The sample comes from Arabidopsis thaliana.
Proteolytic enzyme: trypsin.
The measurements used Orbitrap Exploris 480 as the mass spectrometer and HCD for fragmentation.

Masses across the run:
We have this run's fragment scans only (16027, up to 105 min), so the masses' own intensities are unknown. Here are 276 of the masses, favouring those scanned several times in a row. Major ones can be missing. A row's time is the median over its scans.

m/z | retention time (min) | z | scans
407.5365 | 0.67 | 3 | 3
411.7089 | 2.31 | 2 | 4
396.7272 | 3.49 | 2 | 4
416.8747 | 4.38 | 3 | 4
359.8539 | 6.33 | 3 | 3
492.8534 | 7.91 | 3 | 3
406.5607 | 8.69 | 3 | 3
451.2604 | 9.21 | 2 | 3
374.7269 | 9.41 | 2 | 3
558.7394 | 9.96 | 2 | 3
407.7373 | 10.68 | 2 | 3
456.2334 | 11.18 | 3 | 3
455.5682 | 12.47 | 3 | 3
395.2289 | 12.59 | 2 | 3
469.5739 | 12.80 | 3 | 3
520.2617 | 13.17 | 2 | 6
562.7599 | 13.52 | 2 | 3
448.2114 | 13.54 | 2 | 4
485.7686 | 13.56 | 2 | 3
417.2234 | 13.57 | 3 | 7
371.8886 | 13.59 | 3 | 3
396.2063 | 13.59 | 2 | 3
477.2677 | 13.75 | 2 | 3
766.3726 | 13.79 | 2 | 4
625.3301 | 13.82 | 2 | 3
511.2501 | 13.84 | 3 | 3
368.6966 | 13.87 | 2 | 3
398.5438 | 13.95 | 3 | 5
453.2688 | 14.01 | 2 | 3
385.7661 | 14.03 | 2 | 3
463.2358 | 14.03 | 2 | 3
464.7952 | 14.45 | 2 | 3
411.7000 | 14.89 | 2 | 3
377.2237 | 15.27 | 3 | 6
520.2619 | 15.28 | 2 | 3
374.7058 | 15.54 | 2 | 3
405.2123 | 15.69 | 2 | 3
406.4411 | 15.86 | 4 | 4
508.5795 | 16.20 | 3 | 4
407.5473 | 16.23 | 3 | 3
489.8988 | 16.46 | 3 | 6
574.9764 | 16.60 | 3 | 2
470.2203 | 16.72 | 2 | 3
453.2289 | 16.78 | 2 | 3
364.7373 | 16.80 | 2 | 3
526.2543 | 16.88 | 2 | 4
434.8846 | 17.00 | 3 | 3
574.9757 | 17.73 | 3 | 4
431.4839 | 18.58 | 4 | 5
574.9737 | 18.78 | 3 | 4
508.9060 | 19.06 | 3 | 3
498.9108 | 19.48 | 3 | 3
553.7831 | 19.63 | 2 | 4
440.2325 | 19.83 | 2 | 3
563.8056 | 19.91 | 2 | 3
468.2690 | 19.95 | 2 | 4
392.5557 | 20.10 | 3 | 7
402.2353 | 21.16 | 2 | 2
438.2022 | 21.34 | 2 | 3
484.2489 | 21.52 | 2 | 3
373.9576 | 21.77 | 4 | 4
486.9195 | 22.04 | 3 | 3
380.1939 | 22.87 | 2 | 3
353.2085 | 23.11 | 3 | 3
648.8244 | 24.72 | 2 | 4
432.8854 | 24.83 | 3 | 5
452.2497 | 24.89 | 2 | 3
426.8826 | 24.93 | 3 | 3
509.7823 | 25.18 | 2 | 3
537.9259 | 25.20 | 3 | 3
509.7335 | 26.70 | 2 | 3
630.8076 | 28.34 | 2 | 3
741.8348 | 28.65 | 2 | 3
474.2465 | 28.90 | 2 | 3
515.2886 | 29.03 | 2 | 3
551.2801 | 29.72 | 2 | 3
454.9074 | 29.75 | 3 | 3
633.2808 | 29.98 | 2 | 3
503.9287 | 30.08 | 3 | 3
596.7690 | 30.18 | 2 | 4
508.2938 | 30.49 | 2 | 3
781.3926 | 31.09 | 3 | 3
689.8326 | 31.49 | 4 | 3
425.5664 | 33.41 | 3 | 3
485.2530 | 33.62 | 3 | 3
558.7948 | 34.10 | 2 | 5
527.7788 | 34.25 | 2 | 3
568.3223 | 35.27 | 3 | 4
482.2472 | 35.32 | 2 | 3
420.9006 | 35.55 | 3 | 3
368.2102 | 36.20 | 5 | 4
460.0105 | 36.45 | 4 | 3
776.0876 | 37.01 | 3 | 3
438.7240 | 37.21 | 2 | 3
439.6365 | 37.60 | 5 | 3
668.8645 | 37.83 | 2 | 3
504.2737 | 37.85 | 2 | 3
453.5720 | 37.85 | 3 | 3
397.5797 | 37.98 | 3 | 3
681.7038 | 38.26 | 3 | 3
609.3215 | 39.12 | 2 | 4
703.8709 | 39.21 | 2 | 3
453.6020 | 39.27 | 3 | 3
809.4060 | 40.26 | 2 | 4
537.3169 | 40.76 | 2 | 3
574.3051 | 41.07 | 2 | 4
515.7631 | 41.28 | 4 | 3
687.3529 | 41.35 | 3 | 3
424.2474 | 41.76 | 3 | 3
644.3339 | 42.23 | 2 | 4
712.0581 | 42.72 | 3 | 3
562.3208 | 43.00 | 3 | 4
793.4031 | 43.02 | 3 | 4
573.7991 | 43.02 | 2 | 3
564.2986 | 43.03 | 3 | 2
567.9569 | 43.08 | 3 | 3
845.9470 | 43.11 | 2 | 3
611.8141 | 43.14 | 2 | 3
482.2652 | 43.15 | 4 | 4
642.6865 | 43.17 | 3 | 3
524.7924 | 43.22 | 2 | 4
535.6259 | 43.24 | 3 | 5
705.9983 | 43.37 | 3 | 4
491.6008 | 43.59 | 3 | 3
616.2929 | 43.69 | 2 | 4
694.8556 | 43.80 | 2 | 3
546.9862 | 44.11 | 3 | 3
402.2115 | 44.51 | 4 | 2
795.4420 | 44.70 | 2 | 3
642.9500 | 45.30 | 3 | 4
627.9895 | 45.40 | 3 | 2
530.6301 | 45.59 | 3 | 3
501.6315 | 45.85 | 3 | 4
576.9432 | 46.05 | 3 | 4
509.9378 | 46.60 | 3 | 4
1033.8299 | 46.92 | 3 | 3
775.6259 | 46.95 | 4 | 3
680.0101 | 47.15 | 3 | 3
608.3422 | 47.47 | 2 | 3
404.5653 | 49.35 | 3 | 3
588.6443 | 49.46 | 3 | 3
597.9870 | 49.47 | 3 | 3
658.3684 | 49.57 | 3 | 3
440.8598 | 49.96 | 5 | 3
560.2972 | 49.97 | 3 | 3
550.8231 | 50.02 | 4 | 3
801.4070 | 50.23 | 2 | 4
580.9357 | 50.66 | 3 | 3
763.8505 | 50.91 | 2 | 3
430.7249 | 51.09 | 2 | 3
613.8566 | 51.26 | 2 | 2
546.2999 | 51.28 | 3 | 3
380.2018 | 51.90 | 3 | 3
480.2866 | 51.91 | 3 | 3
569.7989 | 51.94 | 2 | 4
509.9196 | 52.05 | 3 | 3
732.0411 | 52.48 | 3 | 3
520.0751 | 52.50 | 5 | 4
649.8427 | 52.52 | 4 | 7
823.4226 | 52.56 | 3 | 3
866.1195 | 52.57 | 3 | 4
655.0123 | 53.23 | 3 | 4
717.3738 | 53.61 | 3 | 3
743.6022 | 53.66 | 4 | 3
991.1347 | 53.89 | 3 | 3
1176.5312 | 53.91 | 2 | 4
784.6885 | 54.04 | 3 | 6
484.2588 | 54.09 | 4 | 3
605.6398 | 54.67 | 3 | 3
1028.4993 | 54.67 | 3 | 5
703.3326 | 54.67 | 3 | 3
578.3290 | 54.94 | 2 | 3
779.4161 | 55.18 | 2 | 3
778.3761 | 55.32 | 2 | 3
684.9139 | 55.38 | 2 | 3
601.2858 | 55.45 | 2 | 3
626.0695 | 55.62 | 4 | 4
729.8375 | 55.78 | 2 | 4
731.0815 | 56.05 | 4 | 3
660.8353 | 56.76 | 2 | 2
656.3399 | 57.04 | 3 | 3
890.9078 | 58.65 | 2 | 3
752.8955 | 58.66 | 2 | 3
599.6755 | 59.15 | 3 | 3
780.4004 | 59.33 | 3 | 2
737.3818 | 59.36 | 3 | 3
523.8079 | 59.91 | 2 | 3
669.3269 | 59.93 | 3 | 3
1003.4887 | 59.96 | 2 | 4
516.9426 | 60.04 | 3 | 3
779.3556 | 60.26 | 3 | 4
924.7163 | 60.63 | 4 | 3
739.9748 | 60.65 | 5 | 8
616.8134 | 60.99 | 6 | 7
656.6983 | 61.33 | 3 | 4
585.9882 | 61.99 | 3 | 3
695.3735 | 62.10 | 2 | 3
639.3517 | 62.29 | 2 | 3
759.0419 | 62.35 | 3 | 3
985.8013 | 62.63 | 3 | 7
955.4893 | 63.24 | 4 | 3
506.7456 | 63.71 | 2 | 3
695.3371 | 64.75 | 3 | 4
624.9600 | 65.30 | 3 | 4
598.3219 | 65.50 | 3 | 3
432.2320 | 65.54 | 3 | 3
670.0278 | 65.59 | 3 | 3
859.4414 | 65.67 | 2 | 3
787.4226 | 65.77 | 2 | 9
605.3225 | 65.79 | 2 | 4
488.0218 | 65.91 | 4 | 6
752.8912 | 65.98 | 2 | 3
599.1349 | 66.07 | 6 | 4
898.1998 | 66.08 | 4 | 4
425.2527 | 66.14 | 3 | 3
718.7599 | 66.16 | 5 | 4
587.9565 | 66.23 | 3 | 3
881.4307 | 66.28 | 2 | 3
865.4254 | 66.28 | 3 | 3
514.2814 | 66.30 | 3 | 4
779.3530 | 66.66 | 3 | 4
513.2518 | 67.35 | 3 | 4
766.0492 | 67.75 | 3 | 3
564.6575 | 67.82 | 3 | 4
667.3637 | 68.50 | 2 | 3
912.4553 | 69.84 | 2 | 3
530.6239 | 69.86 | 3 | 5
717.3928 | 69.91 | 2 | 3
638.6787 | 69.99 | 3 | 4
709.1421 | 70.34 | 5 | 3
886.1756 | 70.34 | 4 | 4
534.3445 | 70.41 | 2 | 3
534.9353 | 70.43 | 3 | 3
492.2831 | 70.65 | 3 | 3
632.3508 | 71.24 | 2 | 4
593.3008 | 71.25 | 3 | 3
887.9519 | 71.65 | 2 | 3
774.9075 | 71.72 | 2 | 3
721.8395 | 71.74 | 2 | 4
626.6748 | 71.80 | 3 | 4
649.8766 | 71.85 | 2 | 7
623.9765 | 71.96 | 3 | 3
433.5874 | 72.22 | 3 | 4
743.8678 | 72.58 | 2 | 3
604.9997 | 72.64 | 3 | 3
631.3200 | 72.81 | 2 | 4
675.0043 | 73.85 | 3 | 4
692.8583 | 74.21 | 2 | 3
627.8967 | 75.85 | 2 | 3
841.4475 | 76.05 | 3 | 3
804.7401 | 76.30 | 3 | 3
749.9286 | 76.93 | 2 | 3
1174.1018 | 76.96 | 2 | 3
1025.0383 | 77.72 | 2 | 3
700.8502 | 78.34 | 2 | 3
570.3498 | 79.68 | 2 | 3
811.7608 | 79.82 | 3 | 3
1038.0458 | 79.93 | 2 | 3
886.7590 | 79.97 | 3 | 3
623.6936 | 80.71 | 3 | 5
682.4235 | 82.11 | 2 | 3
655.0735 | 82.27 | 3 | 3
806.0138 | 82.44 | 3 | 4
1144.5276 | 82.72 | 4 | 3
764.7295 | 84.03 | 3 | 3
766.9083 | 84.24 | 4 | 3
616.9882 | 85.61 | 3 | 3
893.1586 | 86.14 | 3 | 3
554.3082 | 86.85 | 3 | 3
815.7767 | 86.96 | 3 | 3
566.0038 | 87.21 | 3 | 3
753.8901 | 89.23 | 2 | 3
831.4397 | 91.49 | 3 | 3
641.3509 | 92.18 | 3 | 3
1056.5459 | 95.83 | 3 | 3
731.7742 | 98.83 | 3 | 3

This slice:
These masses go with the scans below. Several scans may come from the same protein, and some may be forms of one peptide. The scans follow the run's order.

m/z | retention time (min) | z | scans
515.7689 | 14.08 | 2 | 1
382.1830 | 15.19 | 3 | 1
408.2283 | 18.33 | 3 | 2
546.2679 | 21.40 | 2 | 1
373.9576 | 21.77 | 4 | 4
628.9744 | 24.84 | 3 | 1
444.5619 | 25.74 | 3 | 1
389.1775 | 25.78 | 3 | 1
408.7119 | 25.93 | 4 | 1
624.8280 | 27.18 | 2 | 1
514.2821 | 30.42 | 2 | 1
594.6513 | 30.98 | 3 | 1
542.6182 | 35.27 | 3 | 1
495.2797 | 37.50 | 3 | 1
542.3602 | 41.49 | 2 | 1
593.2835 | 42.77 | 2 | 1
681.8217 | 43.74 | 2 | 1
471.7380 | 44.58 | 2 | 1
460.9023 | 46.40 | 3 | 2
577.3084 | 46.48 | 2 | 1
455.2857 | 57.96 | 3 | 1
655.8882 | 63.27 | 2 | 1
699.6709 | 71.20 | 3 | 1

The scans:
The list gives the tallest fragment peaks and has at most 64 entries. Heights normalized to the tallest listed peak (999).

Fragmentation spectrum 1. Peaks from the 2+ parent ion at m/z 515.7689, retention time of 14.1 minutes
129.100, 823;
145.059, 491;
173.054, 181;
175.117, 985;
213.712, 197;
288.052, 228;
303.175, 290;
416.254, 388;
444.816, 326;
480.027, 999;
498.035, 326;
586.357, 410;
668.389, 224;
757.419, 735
Sequence: SGEGNAVLQR
Reliability: 0.99
Protein: protein SLOW GREEN 1, chloroplastic (SG1, Q9LS48)
Interpreted peaks: b(2) (145.059) | y(1) (175.117) | y(2) (303.175) | y(3) (416.254) | y(5) (586.357) | y(7) (757.419)

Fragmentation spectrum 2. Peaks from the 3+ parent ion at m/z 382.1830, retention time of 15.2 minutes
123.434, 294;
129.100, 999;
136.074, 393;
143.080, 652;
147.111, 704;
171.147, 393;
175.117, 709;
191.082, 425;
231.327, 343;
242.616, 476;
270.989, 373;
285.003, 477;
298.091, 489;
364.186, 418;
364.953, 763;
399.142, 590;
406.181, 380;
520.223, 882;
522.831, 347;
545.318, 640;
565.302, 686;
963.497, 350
Sequence: C[Carbamidomethyl]HTILNC[Carbamidomethyl]AR
Reliability: 0.99
Protein: Succinate dehydrogenase [ubiquinone] iron-sulfur subunit 1, mitochondrial (SDH2-1, Q8LBZ7) (or a close relative)
Interpreted peaks: y(1) (175.117) | b(2) (298.091) | b(3) (399.142) | y(3) (406.181) | y(4) (520.223)

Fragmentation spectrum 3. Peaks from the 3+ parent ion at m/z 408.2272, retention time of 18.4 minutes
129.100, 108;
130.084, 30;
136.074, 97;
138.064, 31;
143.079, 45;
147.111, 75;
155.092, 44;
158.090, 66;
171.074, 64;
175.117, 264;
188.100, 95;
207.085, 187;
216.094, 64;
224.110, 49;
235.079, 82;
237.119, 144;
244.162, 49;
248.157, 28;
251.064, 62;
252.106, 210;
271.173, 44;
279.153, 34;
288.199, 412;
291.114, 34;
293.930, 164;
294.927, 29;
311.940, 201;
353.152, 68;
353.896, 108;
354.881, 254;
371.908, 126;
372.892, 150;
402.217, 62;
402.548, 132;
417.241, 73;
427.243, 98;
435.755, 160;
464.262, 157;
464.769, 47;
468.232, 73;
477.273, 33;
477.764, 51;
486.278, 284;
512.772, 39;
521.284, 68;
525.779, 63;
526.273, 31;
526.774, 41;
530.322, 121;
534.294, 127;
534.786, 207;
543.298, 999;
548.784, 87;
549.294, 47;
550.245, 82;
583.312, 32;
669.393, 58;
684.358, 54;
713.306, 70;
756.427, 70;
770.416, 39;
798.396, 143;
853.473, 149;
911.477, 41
Sequence: HNTPSRLELR
Reliability: 0.99
Protein: Large ribosomal subunit protein bL33c (rpl33, P56796)
Interpreted peaks: y(1)-NH3 (158.090) | y(1) (175.117) | int. NT-CO (188.100) | int. NT (216.094) | a(2) (224.110) | b(2)-NH3 (235.079) | b(2) (252.106) | y(2)-NH3 (271.173) | y(2) (288.199) | b(3) (353.152) | parent-H2O+++ (402.217) | parent-NH3+++ (402.548) | y(3) (417.241) | y(7)-NH3++ (427.243) | y(7)++ (435.755) | b(8)++ (468.232) | y(8)-H2O++ (477.273) | y(8)-NH3++ (477.764) | y(8)++ (486.278) | y(4) (530.322) | y(9)-H2O++ (534.294) | y(9)-NH3++ (534.786) | y(9)++ (543.298) | int. PSRLE (583.312) | y(5)-NH3 (669.393) | y(6)-NH3 (756.427) | y(7)-NH3 (853.473)

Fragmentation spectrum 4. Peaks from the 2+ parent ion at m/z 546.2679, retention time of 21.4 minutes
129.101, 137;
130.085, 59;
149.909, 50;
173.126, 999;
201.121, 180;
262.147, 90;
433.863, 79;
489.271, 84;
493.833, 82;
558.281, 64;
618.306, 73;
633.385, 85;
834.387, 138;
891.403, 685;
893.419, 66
Sequence: SLGSEENLSR
Reliability: 0.90
Protein: Paired amphipathic helix protein Sin3-like 2 (SNL2, Q9LFQ3)
Interpreted peaks: a(2) (173.126) | b(2) (201.121) | y(2) (262.147) | y(4) (489.271) | y(5) (618.306) | y(7) (834.387) | y(8) (891.403)

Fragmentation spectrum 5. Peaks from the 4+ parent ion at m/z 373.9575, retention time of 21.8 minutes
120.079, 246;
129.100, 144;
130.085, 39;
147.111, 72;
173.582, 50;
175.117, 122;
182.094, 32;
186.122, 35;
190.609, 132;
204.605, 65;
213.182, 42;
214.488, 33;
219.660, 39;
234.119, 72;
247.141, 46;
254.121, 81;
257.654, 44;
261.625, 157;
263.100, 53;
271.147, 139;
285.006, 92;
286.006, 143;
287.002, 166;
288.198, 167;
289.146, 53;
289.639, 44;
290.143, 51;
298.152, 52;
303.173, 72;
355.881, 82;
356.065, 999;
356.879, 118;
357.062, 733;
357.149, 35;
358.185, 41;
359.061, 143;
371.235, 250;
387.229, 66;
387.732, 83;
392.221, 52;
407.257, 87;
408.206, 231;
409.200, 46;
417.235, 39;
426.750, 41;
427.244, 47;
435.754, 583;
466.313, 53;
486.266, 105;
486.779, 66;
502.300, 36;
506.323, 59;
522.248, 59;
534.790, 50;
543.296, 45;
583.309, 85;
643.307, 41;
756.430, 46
Compared with scan 3, this peptide measures about 270.14 Da heavier. The peaks in common include scan 3's y(1), y(2), y(3), y(7)++ and y(9)++. Moved by the same mass: scan 3's b(2) to 522.248 (b(4) here).
Sequence: NRHNTPSRLELR
Reliability: 0.99
Protein: Large ribosomal subunit protein bL33c (rpl33, P56796)
Interpreted peaks: y(1) (175.117) | b(3)++ (204.605) | b(2)-NH3 (254.121) | b(4)++ (261.625) | b(2) (271.147) | y(2) (288.198) | y(6)++ (387.229) | b(3) (408.206) | y(3) (417.235) | y(7)-H2O++ (426.750) | y(7)-NH3++ (427.244) | y(7)++ (435.754) | b(4) (522.248) | y(9)-NH3++ (534.790) | y(9)++ (543.296) | int. PSRLE (583.309) | y(6)-NH3 (756.430)

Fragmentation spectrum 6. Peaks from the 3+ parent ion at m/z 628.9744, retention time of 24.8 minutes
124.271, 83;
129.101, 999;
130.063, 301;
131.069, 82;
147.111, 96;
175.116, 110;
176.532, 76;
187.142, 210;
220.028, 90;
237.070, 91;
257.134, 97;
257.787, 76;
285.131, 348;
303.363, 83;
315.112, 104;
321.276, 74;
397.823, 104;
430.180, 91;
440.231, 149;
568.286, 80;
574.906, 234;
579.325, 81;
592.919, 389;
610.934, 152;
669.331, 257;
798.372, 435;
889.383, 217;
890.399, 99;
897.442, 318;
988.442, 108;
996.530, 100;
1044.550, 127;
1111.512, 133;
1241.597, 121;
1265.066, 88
Sequence: AKGSDSVEDVVETQHQR
Reliability: 0.90
Protein: Paired amphipathic helix protein Sin3-like 2 (SNL2, Q9LFQ3)
Interpreted peaks: y(1) (175.116) | y(3) (440.231) | y(4) (568.286) | y(5) (669.331) | y(6) (798.372) | b(9) (889.383) | y(7) (897.442) | b(10) (988.442)

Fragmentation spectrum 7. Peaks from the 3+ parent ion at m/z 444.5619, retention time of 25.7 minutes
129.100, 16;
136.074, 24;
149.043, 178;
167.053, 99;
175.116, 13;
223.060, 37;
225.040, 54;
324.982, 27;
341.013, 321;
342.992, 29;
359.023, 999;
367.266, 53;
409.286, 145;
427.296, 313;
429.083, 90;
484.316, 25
Sequence: YDDRGSGPPLVR
Reliability: 0.60
Alternatives: something else - 0.40
Protein: Paired amphipathic helix protein Sin3-like 2 (SNL2, Q9LFQ3), if the peptide is right
Interpreted peaks: immonium Y (136.074) | y(1) (175.116) | y(4) (484.316)

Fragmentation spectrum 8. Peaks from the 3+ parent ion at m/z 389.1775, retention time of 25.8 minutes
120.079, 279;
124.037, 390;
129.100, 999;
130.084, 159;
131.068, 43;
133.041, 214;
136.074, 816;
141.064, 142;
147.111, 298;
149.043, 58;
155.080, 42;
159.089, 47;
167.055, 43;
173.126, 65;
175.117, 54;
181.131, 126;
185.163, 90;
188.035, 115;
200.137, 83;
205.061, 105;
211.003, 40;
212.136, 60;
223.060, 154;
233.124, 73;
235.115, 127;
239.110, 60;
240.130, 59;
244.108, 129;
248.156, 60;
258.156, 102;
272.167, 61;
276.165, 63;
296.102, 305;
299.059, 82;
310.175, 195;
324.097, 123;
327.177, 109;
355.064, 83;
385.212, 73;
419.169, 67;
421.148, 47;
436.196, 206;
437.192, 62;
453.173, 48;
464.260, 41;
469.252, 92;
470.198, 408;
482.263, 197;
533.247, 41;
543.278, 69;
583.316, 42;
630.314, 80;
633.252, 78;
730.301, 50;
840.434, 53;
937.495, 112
Sequence: KFC[Carbamidomethyl]PYC[Carbamidomethyl]YK
Reliability: 0.99
Protein: Large ribosomal subunit protein bL33c (rpl33, P56796)
Interpreted peaks: immonium F (120.079) | y(1)-H2O (129.100) | y(1)-NH3 (130.084) | immonium C(cam) (133.041) | immonium Y (136.074) | y(1) (147.111) | y(5)+++ (244.108) | b(2)-H2O (258.156) | b(2) (276.165) | y(2) (310.175) | b(3)-NH3 (419.169) | int. C[Carbamidomethyl]PY (421.148) | b(3) (436.196) | y(3)-NH3 (453.173) | y(3) (470.198) | b(4) (533.247) | y(4) (633.252) | y(5) (730.301)

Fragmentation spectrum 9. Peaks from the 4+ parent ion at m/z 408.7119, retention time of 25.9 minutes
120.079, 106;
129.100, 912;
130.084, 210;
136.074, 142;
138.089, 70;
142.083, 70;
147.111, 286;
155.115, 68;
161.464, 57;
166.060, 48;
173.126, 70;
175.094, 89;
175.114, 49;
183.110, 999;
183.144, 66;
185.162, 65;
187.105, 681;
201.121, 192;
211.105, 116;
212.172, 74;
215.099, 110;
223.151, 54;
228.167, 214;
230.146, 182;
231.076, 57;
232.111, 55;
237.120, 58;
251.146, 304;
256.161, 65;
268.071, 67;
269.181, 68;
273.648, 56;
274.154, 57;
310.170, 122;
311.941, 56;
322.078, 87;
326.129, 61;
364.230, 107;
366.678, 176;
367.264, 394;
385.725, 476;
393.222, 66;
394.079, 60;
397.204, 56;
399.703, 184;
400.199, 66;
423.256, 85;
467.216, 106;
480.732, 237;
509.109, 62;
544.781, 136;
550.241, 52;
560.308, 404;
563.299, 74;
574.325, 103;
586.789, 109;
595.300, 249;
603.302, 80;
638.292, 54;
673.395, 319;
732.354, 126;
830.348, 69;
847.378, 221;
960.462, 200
Sequence: EVDVTKLDGEDRQK
Reliability: 0.98
Protein: ABC transporter G family member 36 (ABCG36, Q9XIE2)
Interpreted peaks: y(1)-H2O (129.100) | y(1)-NH3 (130.084) | y(2)++ (138.089) | y(1) (147.111) | a(2) (201.121) | b(2)-H2O (211.105) | y(4)++ (273.648) | b(3)-H2O (326.129) | y(6)++ (366.678) | b(7)++ (393.222) | y(10)+++ (397.204) | y(8)++ (480.732) | y(9)++ (544.781) | y(10)-NH3++ (586.789) | y(10)++ (595.300) | y(6) (732.354) | y(7)-NH3 (830.348) | y(7) (847.378) | y(8) (960.462)

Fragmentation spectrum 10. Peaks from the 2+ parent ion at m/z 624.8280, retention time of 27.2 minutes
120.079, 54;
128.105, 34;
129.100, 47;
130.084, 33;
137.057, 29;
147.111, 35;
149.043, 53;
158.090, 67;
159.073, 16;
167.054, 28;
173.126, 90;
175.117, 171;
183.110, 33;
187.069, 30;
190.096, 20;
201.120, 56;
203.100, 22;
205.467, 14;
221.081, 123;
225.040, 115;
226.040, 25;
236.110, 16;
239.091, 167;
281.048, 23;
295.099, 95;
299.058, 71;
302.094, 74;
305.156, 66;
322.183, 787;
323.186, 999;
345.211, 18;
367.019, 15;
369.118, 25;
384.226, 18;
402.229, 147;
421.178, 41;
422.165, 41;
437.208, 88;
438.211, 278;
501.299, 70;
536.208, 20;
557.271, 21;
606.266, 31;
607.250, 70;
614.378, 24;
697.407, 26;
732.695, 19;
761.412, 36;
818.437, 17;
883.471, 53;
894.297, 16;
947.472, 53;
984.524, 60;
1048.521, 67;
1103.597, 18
Sequence: VTTGEM[Oxidation]IVGPTK
Reliability: 0.90
Protein: ABC transporter G family member 36 (ABCG36, Q9XIE2) (or a close relative)
Interpreted peaks: y(1)-H2O (129.100) | y(1)-NH3 (130.084) | y(1) (147.111) | a(2) (173.126) | b(2)-H2O (183.110) | b(2) (201.120) | y(3) (345.211) | y(4) (402.229) | y(5) (501.299) | y(6) (614.378) | y(7) (761.412) | y(9)-CH4SO (883.471) | y(9) (947.472) | y(10)-CH4SO (984.524) | y(10) (1048.521)

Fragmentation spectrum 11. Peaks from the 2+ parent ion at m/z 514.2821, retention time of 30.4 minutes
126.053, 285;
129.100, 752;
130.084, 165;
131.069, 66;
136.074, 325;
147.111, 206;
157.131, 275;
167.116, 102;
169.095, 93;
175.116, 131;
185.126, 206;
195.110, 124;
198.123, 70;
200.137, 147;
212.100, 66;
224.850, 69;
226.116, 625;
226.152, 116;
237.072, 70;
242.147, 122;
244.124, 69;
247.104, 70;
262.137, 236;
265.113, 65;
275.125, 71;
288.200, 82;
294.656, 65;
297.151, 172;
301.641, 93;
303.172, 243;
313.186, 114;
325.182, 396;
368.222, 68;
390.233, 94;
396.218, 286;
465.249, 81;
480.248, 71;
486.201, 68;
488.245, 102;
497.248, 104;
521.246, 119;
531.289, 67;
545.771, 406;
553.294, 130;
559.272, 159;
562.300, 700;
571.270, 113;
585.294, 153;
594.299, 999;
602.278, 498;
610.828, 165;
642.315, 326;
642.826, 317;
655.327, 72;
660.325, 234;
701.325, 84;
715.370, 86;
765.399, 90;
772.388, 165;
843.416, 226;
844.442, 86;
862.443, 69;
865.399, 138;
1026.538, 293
Sequence: ALAGLPSDQR
Reliability: 0.99
Protein: Syndetin (At2g27900, A0A178VVF6)
Interpreted peaks: a(2) (157.131) | b(2)-H2O (167.116) | y(1) (175.116) | b(2) (185.126) | y(5)++ (301.641) | y(2) (303.172) | b(4) (313.186) | y(5) (602.278) | y(6) (715.370) | y(7) (772.388) | y(8) (843.416)

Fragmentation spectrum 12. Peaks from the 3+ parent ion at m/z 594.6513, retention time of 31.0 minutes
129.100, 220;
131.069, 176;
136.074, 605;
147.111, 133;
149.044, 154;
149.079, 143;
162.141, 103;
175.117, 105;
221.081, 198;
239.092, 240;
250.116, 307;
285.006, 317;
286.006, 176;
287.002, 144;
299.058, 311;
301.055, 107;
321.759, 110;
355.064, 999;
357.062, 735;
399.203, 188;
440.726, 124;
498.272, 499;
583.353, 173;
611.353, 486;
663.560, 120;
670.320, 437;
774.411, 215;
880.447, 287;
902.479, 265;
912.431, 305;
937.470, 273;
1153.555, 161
Sequence: RGGQVIYAGPLGQNSHK
Reliability: 0.99
Protein: ABC transporter G family member 36 (ABCG36, Q9XIE2) (or a close relative)
Interpreted peaks: y(1)-H2O (129.100) | immonium Y (136.074) | y(1) (147.111) | b(4) (399.203) | y(8)++ (440.726) | b(5) (498.272) | b(6) (611.353) | y(6) (670.320) | b(7) (774.411) | y(8) (880.447) | b(9) (902.479) | y(9) (937.470) | y(11)-H2O (1153.555)

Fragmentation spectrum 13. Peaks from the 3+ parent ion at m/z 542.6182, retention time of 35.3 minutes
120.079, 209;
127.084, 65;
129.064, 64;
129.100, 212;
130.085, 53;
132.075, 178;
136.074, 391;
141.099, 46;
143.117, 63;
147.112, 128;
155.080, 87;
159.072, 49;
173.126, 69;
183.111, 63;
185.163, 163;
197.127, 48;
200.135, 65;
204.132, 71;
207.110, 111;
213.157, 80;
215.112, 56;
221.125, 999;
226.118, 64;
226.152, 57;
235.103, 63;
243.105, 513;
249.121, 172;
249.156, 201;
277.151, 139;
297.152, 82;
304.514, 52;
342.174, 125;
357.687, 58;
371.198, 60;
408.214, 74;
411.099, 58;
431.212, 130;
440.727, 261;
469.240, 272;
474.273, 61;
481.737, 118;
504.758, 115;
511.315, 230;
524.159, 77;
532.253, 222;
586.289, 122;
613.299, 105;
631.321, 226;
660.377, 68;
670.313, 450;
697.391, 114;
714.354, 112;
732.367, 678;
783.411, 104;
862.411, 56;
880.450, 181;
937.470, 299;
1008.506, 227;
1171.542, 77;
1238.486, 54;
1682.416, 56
Compared with scan 12, the neutral mass is about 156.10 Da lighter. Recurring here: scan 12's y(1), y(6), y(8), y(8)++ and y(9). Shifted by that mass: scan 12's b(4) to 243.105 (b(3) here), b(5) to 342.174 (b(4) here).
Sequence: GGQVIYAGPLGQNSHK
Reliability: 0.99
Protein: ABC transporter G family member 36 (ABCG36, Q9XIE2) (or a close relative)
Interpreted peaks: y(1)-H2O (129.100) | y(1)-NH3 (130.085) | immonium Y (136.074) | y(1) (147.112) | a(3) (215.112) | b(3) (243.105) | b(4) (342.174) | y(3) (371.198) | y(8)++ (440.727) | y(9)++ (469.240) | y(10)++ (504.758) | y(11)++ (586.289) | y(5) (613.299) | y(6) (670.313) | y(7) (783.411) | y(8) (880.450) | y(9) (937.470) | y(10) (1008.506)

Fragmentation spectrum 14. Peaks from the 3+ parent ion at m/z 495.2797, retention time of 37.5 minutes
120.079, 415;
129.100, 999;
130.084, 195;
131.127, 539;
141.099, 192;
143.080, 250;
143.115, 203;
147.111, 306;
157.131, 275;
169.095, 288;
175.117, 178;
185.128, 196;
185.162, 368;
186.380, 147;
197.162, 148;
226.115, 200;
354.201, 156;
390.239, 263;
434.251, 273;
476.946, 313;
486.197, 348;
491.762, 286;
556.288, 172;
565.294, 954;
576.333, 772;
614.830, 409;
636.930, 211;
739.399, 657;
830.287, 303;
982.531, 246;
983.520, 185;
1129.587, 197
Sequence: AALVFDKYSVSKR
Reliability: 0.99
Protein: ABC transporter G family member 36 (ABCG36, Q9XIE2)
Interpreted peaks: immonium F (120.079) | b(2) (143.080) | y(1) (175.117) | y(3) (390.239) | y(7)++ (434.251) | y(8)++ (491.762) | y(9)-H2O++ (556.288) | y(9)++ (565.294) | y(5) (576.333) | y(10)++ (614.830) | y(6) (739.399) | y(9) (1129.587)

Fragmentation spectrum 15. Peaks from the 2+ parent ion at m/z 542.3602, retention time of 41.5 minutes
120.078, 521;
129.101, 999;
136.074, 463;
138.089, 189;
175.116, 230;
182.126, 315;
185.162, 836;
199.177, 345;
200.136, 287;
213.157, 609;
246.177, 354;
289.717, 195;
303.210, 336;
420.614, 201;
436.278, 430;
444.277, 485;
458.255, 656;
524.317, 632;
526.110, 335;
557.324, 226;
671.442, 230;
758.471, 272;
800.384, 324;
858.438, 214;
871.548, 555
Sequence: VLLSVKPLSK
Reliability: 0.90
Protein: Paired amphipathic helix protein Sin3-like 2 (SNL2, Q9LFQ3)
Interpreted peaks: y(1)-H2O (129.101) | a(2) (185.162) | b(2) (213.157) | y(8)++ (436.278) | y(4) (444.277) | y(6) (671.442) | y(7) (758.471) | y(8) (871.548)

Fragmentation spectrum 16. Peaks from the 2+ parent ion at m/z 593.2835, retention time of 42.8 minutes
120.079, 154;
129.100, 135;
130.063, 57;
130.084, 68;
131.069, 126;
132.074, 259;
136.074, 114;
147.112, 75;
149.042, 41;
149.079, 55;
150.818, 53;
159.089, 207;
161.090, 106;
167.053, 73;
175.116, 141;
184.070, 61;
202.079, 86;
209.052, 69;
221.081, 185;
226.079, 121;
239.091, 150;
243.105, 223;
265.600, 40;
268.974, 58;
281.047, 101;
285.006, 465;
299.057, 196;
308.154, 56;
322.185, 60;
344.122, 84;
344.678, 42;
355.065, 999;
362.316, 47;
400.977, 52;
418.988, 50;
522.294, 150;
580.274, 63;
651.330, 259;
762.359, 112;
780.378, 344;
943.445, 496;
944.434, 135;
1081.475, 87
Sequence: NQYEESLFR
Reliability: 0.99
Protein: Paired amphipathic helix protein Sin3-like 2 (SNL2, Q9LFQ3) (or a close relative)
Interpreted peaks: immonium F (120.079) | immonium Y (136.074) | y(1) (175.116) | b(2)-NH3 (226.079) | b(2) (243.105) | y(2) (322.185) | y(4) (522.294) | y(5) (651.330) | y(6)-H2O (762.359) | y(6) (780.378) | y(7) (943.445)

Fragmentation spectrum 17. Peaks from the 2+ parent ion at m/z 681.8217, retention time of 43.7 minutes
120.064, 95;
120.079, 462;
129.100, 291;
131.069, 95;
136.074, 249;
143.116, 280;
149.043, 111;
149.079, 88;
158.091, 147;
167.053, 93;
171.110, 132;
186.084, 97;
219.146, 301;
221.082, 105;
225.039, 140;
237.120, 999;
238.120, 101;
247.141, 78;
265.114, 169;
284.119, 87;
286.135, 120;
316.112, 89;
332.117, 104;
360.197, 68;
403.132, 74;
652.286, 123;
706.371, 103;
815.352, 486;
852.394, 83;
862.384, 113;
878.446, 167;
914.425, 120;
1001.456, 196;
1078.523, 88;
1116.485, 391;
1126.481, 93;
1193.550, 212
Sequence: VFDSVYYENAR
Reliability: 0.90
Protein: Paired amphipathic helix protein Sin3-like 2 (SNL2, Q9LFQ3)
Interpreted peaks: immonium F (120.079) | immonium Y (136.074) | y(1)-NH3 (158.091) | a(2) (219.146) | b(2) (247.141) | y(3) (360.197) | y(6) (815.352) | y(7) (914.425) | y(8) (1001.456) | y(9) (1116.485)

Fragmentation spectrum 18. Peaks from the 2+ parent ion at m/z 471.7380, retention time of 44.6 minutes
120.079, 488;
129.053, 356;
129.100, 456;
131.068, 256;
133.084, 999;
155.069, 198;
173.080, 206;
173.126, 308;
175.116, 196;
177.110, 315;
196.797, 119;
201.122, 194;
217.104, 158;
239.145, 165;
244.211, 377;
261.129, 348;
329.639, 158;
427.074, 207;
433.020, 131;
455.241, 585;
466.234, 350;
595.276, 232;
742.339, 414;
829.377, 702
Sequence: ISFEGSFR
Reliability: 0.99
Protein: Paired amphipathic helix protein Sin3-like 2 (SNL2, Q9LFQ3)
Interpreted peaks: immonium F (120.079) | a(2) (173.126) | y(1) (175.116) | b(2) (201.122) | y(4) (466.234) | y(5) (595.276) | y(6) (742.339) | y(7) (829.377)

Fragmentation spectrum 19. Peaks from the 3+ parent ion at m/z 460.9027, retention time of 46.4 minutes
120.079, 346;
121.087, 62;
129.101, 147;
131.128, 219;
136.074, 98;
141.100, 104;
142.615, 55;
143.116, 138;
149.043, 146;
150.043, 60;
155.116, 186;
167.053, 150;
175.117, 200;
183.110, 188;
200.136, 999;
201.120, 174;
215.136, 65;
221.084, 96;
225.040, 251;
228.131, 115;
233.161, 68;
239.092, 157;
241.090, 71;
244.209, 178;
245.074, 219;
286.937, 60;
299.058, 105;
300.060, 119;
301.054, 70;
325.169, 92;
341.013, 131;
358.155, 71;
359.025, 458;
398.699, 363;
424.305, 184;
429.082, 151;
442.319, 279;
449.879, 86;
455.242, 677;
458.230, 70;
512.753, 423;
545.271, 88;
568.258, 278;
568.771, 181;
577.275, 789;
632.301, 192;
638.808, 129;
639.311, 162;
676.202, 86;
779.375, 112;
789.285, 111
Sequence: NIEDIFSSGSRR
Reliability: 0.99
Protein: ABC transporter G family member 36 (ABCG36, Q9XIE2)
Interpreted peaks: immonium F (120.079) | y(1) (175.117) | a(2) (200.136) | b(2) (228.131) | int. ED (245.074) | y(6)++ (325.169) | int. IED (358.155) | y(7)++ (398.699) | y(8)++ (455.242) | y(9)++ (512.753) | y(5)-NH3 (545.271) | b(5)-NH3 (568.258) | y(10)-NH3++ (568.771) | y(10)++ (577.275) | y(6)-NH3 (632.301) | y(7)-NH3 (779.375)

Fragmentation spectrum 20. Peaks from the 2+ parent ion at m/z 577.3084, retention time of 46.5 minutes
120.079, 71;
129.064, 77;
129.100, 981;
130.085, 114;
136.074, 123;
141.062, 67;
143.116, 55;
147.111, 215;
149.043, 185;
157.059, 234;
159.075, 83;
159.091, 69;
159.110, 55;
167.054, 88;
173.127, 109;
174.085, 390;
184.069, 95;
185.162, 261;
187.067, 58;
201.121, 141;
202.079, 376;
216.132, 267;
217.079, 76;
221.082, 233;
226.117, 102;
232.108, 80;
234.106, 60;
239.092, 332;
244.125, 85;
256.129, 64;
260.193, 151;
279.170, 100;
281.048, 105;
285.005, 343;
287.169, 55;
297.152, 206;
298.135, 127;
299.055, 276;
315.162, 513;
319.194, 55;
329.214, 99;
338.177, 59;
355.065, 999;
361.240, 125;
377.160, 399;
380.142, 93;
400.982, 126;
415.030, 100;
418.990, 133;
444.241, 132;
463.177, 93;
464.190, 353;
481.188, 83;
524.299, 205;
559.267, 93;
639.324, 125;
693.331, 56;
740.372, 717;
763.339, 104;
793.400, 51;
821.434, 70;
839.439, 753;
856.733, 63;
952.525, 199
Sequence: NSLVTDYTLK
Reliability: 0.99
Protein: ABC transporter G family member 36 (ABCG36, Q9XIE2)
Interpreted peaks: y(1)-H2O (129.100) | y(1)-NH3 (130.085) | immonium Y (136.074) | y(1) (147.111) | a(2) (174.085) | b(2)-H2O (184.069) | b(2) (202.079) | y(2) (260.193) | a(3) (287.169) | b(3)-H2O (297.152) | b(3)-NH3 (298.135) | b(3) (315.162) | y(3) (361.240) | int. TDY (380.142) | int. TDYT (481.188) | y(4) (524.299) | y(5) (639.324) | y(6) (740.372) | y(7)-H2O (821.434) | y(7) (839.439) | y(8) (952.525)

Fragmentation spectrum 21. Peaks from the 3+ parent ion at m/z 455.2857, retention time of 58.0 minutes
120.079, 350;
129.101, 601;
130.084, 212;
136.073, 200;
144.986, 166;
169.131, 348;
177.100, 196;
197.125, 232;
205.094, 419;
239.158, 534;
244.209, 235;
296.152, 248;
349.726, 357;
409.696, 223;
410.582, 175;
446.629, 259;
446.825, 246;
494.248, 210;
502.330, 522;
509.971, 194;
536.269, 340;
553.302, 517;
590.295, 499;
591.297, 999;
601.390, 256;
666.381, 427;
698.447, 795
Sequence: KNPAAALPVILTR
Reliability: 0.90
Protein: Paired amphipathic helix protein Sin3-like 2 (SNL2, Q9LFQ3)
Interpreted peaks: y(6)++ (349.726) | y(4) (502.330) | b(6)-NH3 (536.269) | b(6) (553.302) | y(5) (601.390) | b(7) (666.381) | y(6) (698.447)

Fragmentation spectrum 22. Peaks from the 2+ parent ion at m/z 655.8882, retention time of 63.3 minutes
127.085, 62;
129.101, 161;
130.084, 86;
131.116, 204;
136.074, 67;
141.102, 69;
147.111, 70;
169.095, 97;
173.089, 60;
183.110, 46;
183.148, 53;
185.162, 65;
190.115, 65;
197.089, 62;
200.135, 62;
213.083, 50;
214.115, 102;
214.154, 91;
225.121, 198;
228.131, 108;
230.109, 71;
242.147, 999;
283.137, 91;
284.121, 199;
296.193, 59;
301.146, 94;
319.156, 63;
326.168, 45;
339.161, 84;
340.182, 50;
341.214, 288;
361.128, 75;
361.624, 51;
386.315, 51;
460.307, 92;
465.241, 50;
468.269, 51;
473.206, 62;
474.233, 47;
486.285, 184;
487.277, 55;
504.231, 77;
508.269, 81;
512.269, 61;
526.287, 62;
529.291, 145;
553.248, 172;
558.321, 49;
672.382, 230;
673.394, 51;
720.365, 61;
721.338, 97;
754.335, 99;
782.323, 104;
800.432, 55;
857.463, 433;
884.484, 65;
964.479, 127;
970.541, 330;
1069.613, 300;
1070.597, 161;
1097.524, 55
Sequence: IQVLGGAPDLTVK
Reliability: 0.99
Protein: ABC transporter G family member 36 (ABCG36, Q9XIE2)
Interpreted peaks: y(1)-H2O (129.101) | y(1)-NH3 (130.084) | int. AP-CO (141.102) | y(1) (147.111) | int. AP (169.095) | int. QV-CO (200.135) | int. PD (213.083) | a(2) (214.154) | b(2)-NH3 (225.121) | int. QV (228.131) | b(2) (242.147) | int. GGAP (283.137) | int. APD (284.121) | int. PDL (326.168) | b(3) (341.214) | y(4) (460.307) | y(6) (672.382) | y(9) (857.463) | y(10) (970.541) | y(11) (1069.613)

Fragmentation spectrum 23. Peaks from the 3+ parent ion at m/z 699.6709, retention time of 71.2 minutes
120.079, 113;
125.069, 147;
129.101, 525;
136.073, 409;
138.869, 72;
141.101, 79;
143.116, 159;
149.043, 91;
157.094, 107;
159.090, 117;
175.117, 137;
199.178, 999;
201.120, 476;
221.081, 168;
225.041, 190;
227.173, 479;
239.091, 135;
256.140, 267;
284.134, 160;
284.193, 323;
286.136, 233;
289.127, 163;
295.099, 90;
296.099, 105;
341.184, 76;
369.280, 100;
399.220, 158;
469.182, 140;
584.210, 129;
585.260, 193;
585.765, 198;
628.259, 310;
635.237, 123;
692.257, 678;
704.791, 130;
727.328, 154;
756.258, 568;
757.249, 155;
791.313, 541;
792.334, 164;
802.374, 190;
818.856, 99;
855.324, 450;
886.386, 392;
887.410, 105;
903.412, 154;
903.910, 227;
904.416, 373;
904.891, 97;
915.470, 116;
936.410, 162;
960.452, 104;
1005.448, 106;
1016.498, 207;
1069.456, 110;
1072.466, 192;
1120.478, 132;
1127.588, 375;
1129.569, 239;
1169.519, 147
Sequence: ILGLDIC[Carbamidomethyl]KDTIVGDDM[Oxidation]M[Oxidation]R
Reliability: 0.90
Protein: ABC transporter G family member 36 (ABCG36, Q9XIE2) (or a close relative)
Interpreted peaks: y(1) (175.117) | a(2) (199.178) | b(2) (227.173) | b(3) (284.193) | int. GLD (286.136) | int. LGLD (399.220) | y(3) (469.182) | y(4) (584.210) | y(5)-CH4SO (635.237) | y(6)-CH4SO (692.257) | y(6) (756.258) | y(7) (855.324) | y(9) (1069.456) | y(10)-CH4SO (1120.478) | b(10) (1129.569)

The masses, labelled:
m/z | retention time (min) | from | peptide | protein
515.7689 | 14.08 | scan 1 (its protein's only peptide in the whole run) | SGEGNAVLQR | SG1 (rests on one peptide)
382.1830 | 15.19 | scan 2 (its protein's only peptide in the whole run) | C[Carbamidomethyl]HTILNC[Carbamidomethyl]AR | SDH2-1 (or a close relative) (rests on one peptide)
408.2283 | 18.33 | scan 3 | HNTPSRLELR | rpl33
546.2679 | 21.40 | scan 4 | SLGSEENLSR | SNL2
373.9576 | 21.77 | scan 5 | NRHNTPSRLELR | rpl33
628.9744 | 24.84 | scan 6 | AKGSDSVEDVVETQHQR | SNL2
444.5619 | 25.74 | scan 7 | YDDRGSGPPLVR (uncertain) | SNL2, if the peptide is right
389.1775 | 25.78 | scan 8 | KFC[Carbamidomethyl]PYC[Carbamidomethyl]YK | rpl33
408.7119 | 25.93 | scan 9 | EVDVTKLDGEDRQK | ABCG36
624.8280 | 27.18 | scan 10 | VTTGEM[Oxidation]IVGPTK | ABCG36 (or a close relative)
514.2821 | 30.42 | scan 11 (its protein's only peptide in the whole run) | ALAGLPSDQR | Syndetin (A0A178VVF6) (rests on one peptide)
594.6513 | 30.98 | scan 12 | RGGQVIYAGPLGQNSHK | ABCG36 (or a close relative)
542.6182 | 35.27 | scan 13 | GGQVIYAGPLGQNSHK | ABCG36 (or a close relative)
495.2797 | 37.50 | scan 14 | AALVFDKYSVSKR | ABCG36
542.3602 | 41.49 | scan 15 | VLLSVKPLSK | SNL2
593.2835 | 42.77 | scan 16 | NQYEESLFR | SNL2 (or a close relative)
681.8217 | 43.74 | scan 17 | VFDSVYYENAR | SNL2
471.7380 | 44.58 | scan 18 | ISFEGSFR | SNL2
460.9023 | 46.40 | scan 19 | NIEDIFSSGSRR | ABCG36
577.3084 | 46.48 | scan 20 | NSLVTDYTLK | ABCG36
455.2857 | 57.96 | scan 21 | KNPAAALPVILTR | SNL2
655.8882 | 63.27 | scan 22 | IQVLGGAPDLTVK | ABCG36
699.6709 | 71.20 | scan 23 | ILGLDIC[Carbamidomethyl]KDTIVGDDM[Oxidation]M[Oxidation]R | ABCG36 (or a close relative)

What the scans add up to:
- Scans 3, 5 and 8: 3 peptides of Large ribosomal subunit protein bL33c (rpl33, P56796). These scans cover residues 38-57 of its 66 residues.
- Scans 4, 6, 15, 16, 17, 18 and 21: 7 peptides of Paired amphipathic helix protein Sin3-like 2 (SNL2, Q9LFQ3). These scans cover residues 413-422, 515-523, 557-564, 594-606, 742-758, 1047-1056 and 1208-1218 of its 1367 residues. 1 of the peptides could also come from a close relative. Scan 7 may belong here too.
- Scans 9, 10, 12, 13, 14, 19, 20, 22 and 23: 9 peptides of ABC transporter G family member 36 (ABCG36, Q9XIE2). These scans cover residues 31-42, 89-102, 314-341, 351-362, 509-521, 1094-1110 and 1413-1425 of its 1469 residues. 4 of the peptides could also come from a close relative.